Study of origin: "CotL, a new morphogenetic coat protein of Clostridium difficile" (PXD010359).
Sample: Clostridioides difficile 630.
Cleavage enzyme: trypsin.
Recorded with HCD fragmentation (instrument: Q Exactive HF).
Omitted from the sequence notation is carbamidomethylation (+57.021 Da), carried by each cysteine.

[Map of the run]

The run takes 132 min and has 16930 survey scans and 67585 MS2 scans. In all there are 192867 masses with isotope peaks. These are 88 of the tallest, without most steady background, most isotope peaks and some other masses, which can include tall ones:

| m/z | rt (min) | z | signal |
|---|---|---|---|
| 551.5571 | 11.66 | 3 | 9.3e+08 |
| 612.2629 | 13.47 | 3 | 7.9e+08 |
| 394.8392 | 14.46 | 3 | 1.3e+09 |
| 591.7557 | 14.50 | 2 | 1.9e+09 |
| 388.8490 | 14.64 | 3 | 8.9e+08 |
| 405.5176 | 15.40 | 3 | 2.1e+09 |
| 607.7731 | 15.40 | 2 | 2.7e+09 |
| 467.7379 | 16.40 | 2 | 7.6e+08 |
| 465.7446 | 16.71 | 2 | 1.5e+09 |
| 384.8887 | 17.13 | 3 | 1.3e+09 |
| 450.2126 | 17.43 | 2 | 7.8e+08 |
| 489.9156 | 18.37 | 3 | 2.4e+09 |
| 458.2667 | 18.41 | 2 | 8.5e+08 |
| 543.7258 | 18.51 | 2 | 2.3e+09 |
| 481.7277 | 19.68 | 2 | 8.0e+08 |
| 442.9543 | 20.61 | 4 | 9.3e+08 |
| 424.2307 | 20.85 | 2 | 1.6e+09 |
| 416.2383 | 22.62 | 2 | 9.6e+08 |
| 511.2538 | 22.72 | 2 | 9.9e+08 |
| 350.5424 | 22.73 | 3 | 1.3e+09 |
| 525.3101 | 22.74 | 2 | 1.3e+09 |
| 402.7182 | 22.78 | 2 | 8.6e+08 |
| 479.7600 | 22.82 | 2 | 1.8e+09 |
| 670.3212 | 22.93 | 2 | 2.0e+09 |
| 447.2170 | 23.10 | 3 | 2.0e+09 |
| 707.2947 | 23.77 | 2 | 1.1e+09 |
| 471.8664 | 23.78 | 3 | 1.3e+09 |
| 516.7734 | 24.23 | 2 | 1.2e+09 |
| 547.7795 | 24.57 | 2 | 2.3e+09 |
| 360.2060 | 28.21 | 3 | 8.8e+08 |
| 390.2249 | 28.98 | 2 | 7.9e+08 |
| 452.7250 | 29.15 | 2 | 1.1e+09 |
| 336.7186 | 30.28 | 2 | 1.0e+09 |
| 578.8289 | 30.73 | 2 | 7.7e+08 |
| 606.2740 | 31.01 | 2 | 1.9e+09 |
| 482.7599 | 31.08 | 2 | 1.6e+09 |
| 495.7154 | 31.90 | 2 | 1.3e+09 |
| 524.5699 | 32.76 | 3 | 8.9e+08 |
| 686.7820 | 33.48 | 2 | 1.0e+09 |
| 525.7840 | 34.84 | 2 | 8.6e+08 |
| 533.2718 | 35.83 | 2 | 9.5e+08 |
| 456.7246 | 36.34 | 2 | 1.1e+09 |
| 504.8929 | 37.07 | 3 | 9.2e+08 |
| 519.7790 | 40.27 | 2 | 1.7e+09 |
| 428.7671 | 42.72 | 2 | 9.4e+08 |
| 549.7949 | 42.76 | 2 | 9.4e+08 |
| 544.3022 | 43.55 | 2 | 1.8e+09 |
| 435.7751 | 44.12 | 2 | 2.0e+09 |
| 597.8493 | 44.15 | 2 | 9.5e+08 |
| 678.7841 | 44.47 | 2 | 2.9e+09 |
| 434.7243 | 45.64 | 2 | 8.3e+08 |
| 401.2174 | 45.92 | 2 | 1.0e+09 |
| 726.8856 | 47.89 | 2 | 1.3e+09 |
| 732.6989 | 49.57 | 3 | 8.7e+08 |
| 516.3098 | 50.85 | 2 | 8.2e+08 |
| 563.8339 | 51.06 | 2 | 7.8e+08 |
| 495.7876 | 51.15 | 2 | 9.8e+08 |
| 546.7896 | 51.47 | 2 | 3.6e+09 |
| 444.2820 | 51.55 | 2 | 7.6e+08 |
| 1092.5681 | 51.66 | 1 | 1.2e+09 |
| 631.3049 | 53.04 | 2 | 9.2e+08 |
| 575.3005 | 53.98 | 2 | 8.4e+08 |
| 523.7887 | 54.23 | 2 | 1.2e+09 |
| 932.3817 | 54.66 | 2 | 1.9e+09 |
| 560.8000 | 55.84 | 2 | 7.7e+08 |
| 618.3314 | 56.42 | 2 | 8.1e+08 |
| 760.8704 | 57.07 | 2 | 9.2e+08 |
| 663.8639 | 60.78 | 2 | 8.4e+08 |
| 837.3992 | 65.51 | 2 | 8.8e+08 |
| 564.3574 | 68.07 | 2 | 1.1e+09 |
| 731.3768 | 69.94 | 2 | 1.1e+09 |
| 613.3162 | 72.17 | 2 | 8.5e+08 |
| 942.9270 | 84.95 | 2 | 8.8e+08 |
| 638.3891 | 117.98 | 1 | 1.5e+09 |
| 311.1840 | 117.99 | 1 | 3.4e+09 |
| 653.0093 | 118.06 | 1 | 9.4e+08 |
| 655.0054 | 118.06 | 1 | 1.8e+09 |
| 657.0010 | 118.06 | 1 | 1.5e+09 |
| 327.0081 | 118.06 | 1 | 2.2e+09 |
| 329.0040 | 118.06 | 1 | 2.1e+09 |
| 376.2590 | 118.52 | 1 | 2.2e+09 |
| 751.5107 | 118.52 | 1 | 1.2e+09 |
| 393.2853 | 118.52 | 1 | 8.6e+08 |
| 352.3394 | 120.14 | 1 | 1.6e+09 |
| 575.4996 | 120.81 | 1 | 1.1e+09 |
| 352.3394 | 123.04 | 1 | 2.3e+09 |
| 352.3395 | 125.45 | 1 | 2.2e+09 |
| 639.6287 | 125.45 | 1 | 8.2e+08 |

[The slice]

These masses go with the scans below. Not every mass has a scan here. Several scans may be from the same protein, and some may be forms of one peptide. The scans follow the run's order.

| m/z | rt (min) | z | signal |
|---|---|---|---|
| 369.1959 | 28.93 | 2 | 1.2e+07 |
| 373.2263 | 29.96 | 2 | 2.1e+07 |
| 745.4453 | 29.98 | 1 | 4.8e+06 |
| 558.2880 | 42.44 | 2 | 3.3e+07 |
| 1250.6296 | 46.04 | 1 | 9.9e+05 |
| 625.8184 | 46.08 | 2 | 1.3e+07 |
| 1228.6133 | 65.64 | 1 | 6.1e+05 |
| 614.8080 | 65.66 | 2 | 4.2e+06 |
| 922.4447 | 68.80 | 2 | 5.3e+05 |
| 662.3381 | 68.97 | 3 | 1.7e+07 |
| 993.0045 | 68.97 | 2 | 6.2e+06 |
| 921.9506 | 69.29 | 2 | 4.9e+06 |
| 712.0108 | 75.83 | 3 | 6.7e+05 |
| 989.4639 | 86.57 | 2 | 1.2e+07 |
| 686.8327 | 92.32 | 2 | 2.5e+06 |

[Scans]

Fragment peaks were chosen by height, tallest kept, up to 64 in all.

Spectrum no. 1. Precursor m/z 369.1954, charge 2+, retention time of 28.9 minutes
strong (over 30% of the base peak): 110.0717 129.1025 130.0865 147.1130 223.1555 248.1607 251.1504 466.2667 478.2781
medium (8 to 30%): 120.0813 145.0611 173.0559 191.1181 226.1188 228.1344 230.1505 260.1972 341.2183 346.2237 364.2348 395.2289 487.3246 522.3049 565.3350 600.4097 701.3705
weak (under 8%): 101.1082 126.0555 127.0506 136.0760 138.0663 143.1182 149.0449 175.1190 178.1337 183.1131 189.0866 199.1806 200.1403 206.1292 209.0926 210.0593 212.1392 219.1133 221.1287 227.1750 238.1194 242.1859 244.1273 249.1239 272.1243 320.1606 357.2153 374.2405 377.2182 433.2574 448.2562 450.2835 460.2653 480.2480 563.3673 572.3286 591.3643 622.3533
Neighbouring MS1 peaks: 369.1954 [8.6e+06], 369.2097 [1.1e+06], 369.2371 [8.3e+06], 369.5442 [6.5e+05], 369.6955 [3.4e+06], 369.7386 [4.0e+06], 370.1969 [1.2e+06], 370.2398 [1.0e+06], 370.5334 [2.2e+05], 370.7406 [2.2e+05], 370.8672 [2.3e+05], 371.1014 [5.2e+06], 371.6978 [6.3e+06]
Interpreted peaks: 147.1130 y1 | 248.1607 y2 | 395.2289 y3 | 466.2667 y4 | 565.3350 y5 | 622.3533 y6 | 173.0559 b2 | 272.1243 b3 | 129.1025 y1-H2O | 130.0865 y1-NH3 | 230.1505 y2-H2O | 377.2182 y3-H2O | 448.2562 y4-H2O | 145.0611 a2 | 244.1273 a3 | 228.1344 int(GVA) | 320.1606 int(AFT) | 101.1082 K immonium | 120.0813 F immonium
Proposed peptide: DGVAFTK - very strong, 99%
From: Peptidase, M24 family (CD630_22610, Q185D0)

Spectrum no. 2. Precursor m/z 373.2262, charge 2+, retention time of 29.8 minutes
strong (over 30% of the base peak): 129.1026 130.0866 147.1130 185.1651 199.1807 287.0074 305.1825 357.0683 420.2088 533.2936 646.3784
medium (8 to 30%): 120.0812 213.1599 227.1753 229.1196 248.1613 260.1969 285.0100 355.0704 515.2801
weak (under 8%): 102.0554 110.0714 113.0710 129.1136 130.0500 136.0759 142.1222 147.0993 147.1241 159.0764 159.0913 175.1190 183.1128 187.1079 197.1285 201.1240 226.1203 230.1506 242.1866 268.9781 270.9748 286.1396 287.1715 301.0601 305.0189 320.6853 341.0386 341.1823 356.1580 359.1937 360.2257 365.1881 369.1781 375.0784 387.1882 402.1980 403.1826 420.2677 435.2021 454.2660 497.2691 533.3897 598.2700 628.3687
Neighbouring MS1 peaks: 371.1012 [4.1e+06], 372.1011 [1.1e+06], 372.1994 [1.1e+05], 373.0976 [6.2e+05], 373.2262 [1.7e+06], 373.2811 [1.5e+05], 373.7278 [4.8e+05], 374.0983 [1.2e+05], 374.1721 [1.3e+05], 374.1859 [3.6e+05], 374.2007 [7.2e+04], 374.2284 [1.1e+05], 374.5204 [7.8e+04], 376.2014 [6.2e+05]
Interpreted peaks: 147.1130 y1 | 248.1613 y2 | 305.1825 y3 | 420.2088 y4 | 533.2936 y5 | 646.3784 y6 | 213.1599 b2 | 129.1026 y1-H2O | 130.0866 y1-NH3 | 230.1506 y2-H2O | 287.1715 y3-H2O | 402.1980 y4-H2O | 403.1826 y4-NH3 | 515.2801 y5-H2O | 628.3687 y6-H2O | 185.1651 a2 | 159.0764 int(GT) | 199.1807 int(LL-CO) | 201.1240 int(LD-CO) | 227.1753 int(LL) | 229.1196 int(LD) | 286.1396 int(LDG) | 387.1882 int(LDGT)
Proposed peptide: VLLDGTK - very strong, 99%
From: Peptidase, M24 family (CD630_22610, Q185D0)

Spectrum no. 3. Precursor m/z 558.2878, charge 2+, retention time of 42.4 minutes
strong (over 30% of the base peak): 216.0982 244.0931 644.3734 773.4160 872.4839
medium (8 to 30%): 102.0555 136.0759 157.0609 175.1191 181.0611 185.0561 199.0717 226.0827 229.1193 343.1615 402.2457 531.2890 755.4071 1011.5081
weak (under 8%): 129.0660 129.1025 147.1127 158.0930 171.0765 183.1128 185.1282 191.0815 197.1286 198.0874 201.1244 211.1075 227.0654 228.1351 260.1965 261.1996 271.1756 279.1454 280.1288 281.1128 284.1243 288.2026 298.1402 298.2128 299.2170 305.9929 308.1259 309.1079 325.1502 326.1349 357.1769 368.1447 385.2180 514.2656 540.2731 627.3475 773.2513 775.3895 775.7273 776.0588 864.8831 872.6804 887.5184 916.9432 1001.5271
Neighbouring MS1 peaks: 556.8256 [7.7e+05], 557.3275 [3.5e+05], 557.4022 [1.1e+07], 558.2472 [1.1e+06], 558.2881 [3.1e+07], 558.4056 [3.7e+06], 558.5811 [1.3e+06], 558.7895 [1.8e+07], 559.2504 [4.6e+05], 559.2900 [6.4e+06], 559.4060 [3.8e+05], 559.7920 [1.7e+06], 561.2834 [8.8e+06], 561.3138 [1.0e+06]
Interpreted peaks: 175.1191 y1 | 288.2026 y2 | 402.2457 y3 | 531.2890 y4 | 644.3734 y5 | 773.4160 y6 | 872.4839 y7 | 1001.5271 y8 | 244.0931 b2 | 343.1615 b3 | 158.0930 y1-NH3 | 271.1756 y2-NH3 | 385.2180 y3-NH3 | 514.2656 y4-NH3 | 627.3475 y5-NH3 | 755.4071 y6-H2O | 226.0827 b2-H2O | 227.0654 b2-NH3 | 325.1502 b3-H2O | 326.1349 b3-NH3 | 216.0982 a2 | 201.1244 int(EV-CO) | 211.1075 int(EV-H2O) | 228.1351 int(NI) | 229.1193 int(EV) | 357.1769 int(LEN) | 102.0555 E immonium
Proposed peptide: NEVELENIR - very strong, 99%
From: Peptidase, M24 family (CD630_22610, Q185D0)

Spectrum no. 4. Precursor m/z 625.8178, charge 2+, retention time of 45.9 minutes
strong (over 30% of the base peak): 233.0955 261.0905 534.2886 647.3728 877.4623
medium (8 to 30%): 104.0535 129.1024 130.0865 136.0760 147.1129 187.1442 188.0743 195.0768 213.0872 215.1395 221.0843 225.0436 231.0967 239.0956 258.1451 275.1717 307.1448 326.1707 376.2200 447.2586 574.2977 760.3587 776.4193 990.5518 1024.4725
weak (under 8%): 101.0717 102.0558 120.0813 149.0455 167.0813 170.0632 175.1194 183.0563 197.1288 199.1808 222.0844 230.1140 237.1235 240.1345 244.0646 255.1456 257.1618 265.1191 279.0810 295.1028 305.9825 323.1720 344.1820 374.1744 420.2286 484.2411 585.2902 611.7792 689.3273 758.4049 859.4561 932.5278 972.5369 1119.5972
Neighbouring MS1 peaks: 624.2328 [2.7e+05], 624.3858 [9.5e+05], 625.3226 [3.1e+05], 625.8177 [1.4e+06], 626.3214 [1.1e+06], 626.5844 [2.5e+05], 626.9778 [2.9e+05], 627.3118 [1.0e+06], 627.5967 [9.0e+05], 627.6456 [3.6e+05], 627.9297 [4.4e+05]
Interpreted peaks: 147.1129 y1 | 275.1717 y2 | 376.2200 y3 | 447.2586 y4 | 534.2886 y5 | 647.3728 y6 | 776.4193 y7 | 877.4623 y8 | 990.5518 y9 | 1119.5972 y10 | 261.0905 b2 | 374.1744 b3 | 129.1024 y1-H2O | 130.0865 y1-NH3 | 257.1618 y2-H2O | 258.1451 y2-NH3 | 758.4049 y7-H2O | 859.4561 y8-H2O | 972.5369 y9-H2O | 233.0955 a2 | 187.1442 int(IT-CO) | 197.1288 int(IT-H2O) | 213.0872 int(TE-H2O) | 215.1395 int(IT) | 230.1140 int(TQ) | 231.0967 int(TE) | 326.1707 int(EIT-H2O) | 344.1820 int(EIT) | 101.0717 Q immonium | 102.0558 E immonium | 104.0535 M immonium
Proposed peptide: MEITEISATQK - very strong, 99%
From: Peptidase, M24 family (CD630_22610, Q185D0)

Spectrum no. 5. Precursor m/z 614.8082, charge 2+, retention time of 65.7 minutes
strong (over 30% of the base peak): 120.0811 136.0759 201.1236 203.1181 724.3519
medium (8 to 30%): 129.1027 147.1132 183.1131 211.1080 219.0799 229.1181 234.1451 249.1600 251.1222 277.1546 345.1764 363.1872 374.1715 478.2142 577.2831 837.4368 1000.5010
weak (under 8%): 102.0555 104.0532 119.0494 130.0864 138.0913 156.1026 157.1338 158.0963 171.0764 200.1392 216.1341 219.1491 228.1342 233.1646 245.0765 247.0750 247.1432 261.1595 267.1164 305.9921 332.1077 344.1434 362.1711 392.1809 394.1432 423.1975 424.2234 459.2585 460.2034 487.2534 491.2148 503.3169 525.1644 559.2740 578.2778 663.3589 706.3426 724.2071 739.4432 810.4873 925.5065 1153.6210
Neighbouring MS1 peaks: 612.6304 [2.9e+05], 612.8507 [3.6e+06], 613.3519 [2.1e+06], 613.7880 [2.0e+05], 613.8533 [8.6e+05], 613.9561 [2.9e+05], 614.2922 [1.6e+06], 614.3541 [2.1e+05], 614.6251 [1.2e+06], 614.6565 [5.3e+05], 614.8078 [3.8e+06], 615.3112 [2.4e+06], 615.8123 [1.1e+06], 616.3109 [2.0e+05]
Interpreted peaks: 147.1132 y1 | 234.1451 y2 | 363.1872 y3 | 478.2142 y4 | 577.2831 y5 | 724.3519 y6 | 837.4368 y7 | 1000.5010 y8 | 229.1181 b2 | 392.1809 b3 | 129.1027 y1-H2O | 130.0864 y1-NH3 | 216.1341 y2-H2O | 345.1764 y3-H2O | 460.2034 y4-H2O | 559.2740 y5-H2O | 706.3426 y6-H2O | 211.1080 b2-H2O | 374.1715 b3-H2O | 487.2534 b4-H2O | 102.0555 a1 | 201.1236 a2 | 219.1491 int(FV-CO) | 233.1646 int(LF-CO) | 245.0765 int(DE) | 247.1432 int(FV) | 249.1600 int(YL-CO) | 261.1595 int(LF) | 277.1546 int(YL) | 332.1077 int(DES) | 344.1434 int(VDE) | 362.1711 int(FVD) | 424.2234 int(YLF) | 491.2148 int(FVDE) | 120.0811 F immonium | 136.0759 Y immonium
Proposed peptide: EVYLFVDESK - very strong, 99%
From: Peptidase, M24 family (CD630_22610, Q185D0)

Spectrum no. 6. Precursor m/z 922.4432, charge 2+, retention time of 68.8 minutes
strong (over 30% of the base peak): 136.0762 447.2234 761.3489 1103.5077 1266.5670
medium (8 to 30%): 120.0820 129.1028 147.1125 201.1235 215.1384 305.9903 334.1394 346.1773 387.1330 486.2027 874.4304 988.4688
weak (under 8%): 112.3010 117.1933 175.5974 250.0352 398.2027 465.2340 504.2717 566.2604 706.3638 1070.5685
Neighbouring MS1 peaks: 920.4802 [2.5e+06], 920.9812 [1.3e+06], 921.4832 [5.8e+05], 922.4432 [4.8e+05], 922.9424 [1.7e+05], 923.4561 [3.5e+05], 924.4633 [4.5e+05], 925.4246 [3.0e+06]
Interpreted peaks: 147.1125 y1 | 761.3489 y6 | 874.4304 y7 | 988.4688 y8 | 1103.5077 y9 | 1266.5670 y10 | 201.1235 b2 | 465.2340 b4 | 129.1028 y1-H2O | 346.1773 b3-H2O | 447.2234 b4-H2O | 215.1384 int(TI) | 387.1330 int(PCE) | 486.2027 int(PCEV) | 136.0762 Y immonium
Proposed peptide: LSYTIYN(deam)NIPCEVEK - strong, 85%
From: Peptidase, M24 family (CD630_22610, Q185D0)

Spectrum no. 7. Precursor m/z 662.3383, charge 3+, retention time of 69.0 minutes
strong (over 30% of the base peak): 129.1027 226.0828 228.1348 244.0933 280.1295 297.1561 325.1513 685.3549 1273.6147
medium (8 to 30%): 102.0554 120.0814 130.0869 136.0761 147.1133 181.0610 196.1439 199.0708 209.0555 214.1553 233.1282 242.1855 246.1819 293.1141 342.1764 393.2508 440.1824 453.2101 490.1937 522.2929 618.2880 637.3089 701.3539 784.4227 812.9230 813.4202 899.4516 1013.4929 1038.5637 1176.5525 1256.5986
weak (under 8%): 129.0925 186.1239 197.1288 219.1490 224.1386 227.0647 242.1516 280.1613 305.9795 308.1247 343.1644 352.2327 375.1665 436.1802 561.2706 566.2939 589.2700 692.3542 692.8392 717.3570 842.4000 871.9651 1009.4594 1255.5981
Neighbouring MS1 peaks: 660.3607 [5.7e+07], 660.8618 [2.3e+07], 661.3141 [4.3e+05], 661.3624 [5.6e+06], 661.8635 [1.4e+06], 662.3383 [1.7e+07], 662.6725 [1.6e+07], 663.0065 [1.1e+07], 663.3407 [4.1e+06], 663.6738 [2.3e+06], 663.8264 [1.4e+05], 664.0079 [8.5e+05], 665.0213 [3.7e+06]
Interpreted peaks: 147.1133 y1 | 246.1819 y2 | 393.2508 y3 | 197.1288 y3 2+ | 522.2929 y4 | 685.3549 y5 | 784.4227 y6 | 899.4516 y7 | 1013.4929 y8 | 1176.5525 y9 | 1273.6147 y10 | 637.3089 y10 2+ | 701.3539 y11 2+ | 244.0933 b2 | 343.1644 b3 | 129.1027 y1-H2O | 130.0869 y1-NH3 | 1255.5981 y10-H2O | 1256.5986 y10-NH3 | 692.3542 y11-H2O 2+ | 692.8392 y11-NH3 2+ | 812.9230 y13-H2O 2+ | 813.4202 y13-NH3 2+ | 226.0828 b2-H2O | 227.0647 b2-NH3 | 325.1513 b3-H2O | 453.2101 b4-H2O | 566.2939 b5-H2O | 102.0554 a1 | 214.1553 int(QI-CO) | 228.1348 int(VQ) | 242.1516 int(QI) | 242.1855 int(IK) | 293.1141 int(YE) | 342.1764 int(NVQ) | 375.1665 int(PYN) | 440.1824 int(YEF) | 490.1937 int(PYND) | 120.0814 F immonium | 136.0761 Y immonium
Proposed peptide: ENVQIKPYNDVYEFVK - very strong, 99%
From: Peptidase, M24 family (CD630_22610, Q185D0)

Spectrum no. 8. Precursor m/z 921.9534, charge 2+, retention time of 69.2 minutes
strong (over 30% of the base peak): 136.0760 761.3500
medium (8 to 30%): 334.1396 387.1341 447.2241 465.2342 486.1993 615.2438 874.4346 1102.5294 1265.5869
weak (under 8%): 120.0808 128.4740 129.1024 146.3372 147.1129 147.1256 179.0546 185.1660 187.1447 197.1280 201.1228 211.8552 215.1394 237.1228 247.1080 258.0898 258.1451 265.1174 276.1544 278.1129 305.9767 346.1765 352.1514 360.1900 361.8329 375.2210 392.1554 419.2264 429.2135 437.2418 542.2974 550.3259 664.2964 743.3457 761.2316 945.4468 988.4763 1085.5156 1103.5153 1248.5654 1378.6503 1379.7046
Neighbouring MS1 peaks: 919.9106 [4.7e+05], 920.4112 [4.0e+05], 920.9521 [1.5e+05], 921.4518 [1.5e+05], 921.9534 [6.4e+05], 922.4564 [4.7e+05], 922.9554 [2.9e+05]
Relative to scan 6, the neutral mass is about 0.98 Da lighter. Recurring here: that scan's b2, b4, y1, y6, y7 and y8. Shifted by that mass: scan 6's y9 to 1102.5294, y10 to 1265.5869.
Interpreted peaks: 147.1129 y1 | 276.1544 y2 | 375.2210 y3 | 664.2964 y5 | 761.3500 y6 | 874.4346 y7 | 988.4763 y8 | 1102.5294 y9 | 1265.5869 y10 | 1378.6503 y11 | 201.1228 b2 | 465.2342 b4 | 129.1024 y1-H2O | 258.1451 y2-H2O | 743.3457 y6-H2O | 1248.5654 y10-NH3 | 346.1765 b3-H2O | 447.2241 b4-H2O | 437.2418 a4 | 187.1447 int(TI-CO) | 197.1280 int(TI-H2O) | 215.1394 int(TI) | 237.1228 int(YT-CO) | 247.1080 int(YT-H2O) | 258.0898 int(PC) | 265.1174 int(YT) | 278.1129 int(YN) | 334.1396 int(SYT-H2O) | 352.1514 int(SYT) | 387.1341 int(PCE) | 392.1554 int(YNN) | 486.1993 int(PCEV) | 615.2438 int(PCEVE) | 136.0760 Y immonium
Proposed peptide: LSYTIYNNIPCEVEK - very strong, 99%
From: Peptidase, M24 family (CD630_22610, Q185D0)

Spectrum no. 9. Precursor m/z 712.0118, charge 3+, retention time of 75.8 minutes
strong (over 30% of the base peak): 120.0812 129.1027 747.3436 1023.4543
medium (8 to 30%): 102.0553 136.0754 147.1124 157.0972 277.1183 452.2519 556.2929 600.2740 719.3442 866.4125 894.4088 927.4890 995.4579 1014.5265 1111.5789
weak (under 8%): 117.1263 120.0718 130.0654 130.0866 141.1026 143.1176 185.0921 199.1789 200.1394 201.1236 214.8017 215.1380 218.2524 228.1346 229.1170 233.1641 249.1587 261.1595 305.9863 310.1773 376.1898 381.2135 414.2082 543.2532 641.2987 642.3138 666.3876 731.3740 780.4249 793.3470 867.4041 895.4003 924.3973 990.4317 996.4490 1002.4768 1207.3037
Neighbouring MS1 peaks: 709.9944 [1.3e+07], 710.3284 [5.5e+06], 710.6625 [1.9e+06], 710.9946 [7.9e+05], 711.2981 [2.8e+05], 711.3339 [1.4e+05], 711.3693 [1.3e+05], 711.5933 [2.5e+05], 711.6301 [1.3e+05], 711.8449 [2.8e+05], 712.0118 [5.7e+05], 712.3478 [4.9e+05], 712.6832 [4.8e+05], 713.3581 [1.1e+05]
Interpreted peaks: 147.1124 y1 | 310.1773 y2 | 381.2135 y3 | 452.2519 y4 | 666.3876 y6 | 780.4249 y7 | 927.4890 y8 | 1014.5265 y9 | 1111.5789 y10 | 556.2929 y10 2+ | 414.2082 b3 | 543.2532 b4 | 600.2740 b5 | 747.3436 b6 | 894.4088 b7 | 1023.4543 b8 | 129.1027 y1-H2O | 130.0866 y1-NH3 | 719.3442 a6 | 866.4125 a7 | 995.4579 a8 | 157.0972 int(PS-CO) | 185.0921 int(PS) | 215.1380 int(TI) | 277.1183 int(FE) | 102.0553 E immonium | 120.0812 F immonium | 136.0754 Y immonium
Proposed peptide: REQEGFFEPSFNTIAAYK - very strong, 99%
From: Peptidase, M24 family (CD630_22610, Q185D0)

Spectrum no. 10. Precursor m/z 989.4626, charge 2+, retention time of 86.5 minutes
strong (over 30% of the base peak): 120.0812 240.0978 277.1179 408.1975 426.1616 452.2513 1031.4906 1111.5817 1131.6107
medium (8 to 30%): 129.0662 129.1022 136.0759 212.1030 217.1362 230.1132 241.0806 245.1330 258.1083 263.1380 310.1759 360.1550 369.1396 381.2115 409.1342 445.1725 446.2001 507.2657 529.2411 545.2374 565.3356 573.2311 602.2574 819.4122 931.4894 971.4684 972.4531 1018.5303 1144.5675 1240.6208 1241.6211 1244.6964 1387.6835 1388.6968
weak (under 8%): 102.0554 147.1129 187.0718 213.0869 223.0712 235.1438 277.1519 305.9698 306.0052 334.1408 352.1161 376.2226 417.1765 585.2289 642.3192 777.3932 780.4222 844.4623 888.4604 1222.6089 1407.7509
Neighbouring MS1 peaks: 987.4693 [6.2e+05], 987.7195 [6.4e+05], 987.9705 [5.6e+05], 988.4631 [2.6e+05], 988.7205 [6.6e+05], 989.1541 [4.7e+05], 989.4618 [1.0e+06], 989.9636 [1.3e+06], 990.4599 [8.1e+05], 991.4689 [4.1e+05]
Against scan 9, this peptide measures about 156.10 Da lighter. Recurring here: scan 9's y1, y2, y3, y4, y7 and y10. Moved by the same mass: that scan's b3 to 258.1083 (b2 here).
Interpreted peaks: 147.1129 y1 | 310.1759 y2 | 381.2115 y3 | 452.2513 y4 | 565.3356 y5 | 780.4222 y7 | 1111.5817 y10 | 1240.6208 y11 | 1387.6835 y12 | 258.1083 b2 | 129.1022 y1-H2O | 1222.6089 y11-H2O | 240.0978 b2-H2O | 241.0806 b2-NH3 | 369.1396 b3-H2O | 426.1616 b4-H2O | 573.2311 b5-H2O | 102.0554 a1 | 230.1132 a2 | 187.0718 int(EG) | 277.1179 int(FE) | 334.1408 int(EGF) | 446.2001 int(PSFN) | 120.0812 F immonium | 136.0759 Y immonium | 1241.6211 y11 isotope | 1388.6968 y12 isotope
Proposed peptide: EQEGFFEPSFNTIAAYK - very strong, 99%
From: Peptidase, M24 family (CD630_22610, Q185D0)

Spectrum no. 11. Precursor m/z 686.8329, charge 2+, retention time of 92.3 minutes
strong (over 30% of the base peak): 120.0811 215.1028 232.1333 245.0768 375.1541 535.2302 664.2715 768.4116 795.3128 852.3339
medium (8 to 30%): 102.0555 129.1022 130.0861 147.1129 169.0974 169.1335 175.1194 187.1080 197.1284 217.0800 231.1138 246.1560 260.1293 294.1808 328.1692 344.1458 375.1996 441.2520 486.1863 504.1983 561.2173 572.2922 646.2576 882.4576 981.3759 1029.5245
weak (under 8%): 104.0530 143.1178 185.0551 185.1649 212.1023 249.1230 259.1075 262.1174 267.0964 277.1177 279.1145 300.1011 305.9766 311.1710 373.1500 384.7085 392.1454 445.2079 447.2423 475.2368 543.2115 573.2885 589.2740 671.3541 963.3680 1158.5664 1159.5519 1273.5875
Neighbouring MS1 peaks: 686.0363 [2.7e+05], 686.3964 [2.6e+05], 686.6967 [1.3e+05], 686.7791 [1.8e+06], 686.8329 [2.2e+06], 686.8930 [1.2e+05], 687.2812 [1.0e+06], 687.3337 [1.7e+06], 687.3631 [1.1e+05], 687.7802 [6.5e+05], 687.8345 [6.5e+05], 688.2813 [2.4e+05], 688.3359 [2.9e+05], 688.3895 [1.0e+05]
Interpreted peaks: 147.1129 y1 | 294.1808 y2 | 441.2520 y3 | 572.2922 y4 | 671.3541 y5 | 768.4116 y6 | 384.7085 y6 2+ | 882.4576 y7 | 1029.5245 y8 | 1158.5664 y9 | 1273.5875 y10 | 215.1028 b2 | 344.1458 b3 | 129.1022 y1-H2O | 130.0861 y1-NH3 | 187.1080 a2 | 311.1710 int(NPV) | 328.1692 int(PVM) | 392.1454 int(DEF) | 475.2368 int(PVMF) | 102.0555 E immonium | 104.0530 M immonium | 120.0811 F immonium
Proposed peptide: VDEFNPVMFFK - very strong, 99%
From: Peptidase, M24 family (CD630_22610, Q185D0)

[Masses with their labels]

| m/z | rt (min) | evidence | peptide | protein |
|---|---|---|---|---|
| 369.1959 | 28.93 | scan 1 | DGVAFTK | Peptidase, M24 family (Q185D0) |
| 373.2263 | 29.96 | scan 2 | VLLDGTK | Peptidase, M24 family (Q185D0) |
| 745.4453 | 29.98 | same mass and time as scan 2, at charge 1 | VLLDGTK | Peptidase, M24 family (Q185D0) |
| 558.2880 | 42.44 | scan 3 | NEVELENIR | Peptidase, M24 family (Q185D0) |
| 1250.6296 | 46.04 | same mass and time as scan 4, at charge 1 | MEITEISATQK | Peptidase, M24 family (Q185D0) |
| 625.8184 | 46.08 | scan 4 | MEITEISATQK | Peptidase, M24 family (Q185D0) |
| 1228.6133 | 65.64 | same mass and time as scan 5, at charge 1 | EVYLFVDESK | Peptidase, M24 family (Q185D0) |
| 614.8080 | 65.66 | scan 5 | EVYLFVDESK | Peptidase, M24 family (Q185D0) |
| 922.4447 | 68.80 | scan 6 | LSYTIYN(deam)NIPCEVEK | Peptidase, M24 family (Q185D0) |
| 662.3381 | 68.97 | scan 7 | ENVQIKPYNDVYEFVK | Peptidase, M24 family (Q185D0) |
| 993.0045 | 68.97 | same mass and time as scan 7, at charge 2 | ENVQIKPYNDVYEFVK | Peptidase, M24 family (Q185D0) |
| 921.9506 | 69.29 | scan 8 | LSYTIYNNIPCEVEK | Peptidase, M24 family (Q185D0) |
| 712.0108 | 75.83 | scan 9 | REQEGFFEPSFNTIAAYK | Peptidase, M24 family (Q185D0) |
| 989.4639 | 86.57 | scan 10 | EQEGFFEPSFNTIAAYK | Peptidase, M24 family (Q185D0) |
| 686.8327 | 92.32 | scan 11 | VDEFNPVMFFK | Peptidase, M24 family (Q185D0) |

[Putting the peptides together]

- Scans 1, 2, 3, 4, 5, 6, 7, 8, 9, 10 and 11: 10 peptides of Peptidase, M24 family (CD630_22610, Q185D0). These scans cover residues 224-233, 245-260, 268-300, 304-312, 318-324, 336-346 and 352-369 of its 597 residues.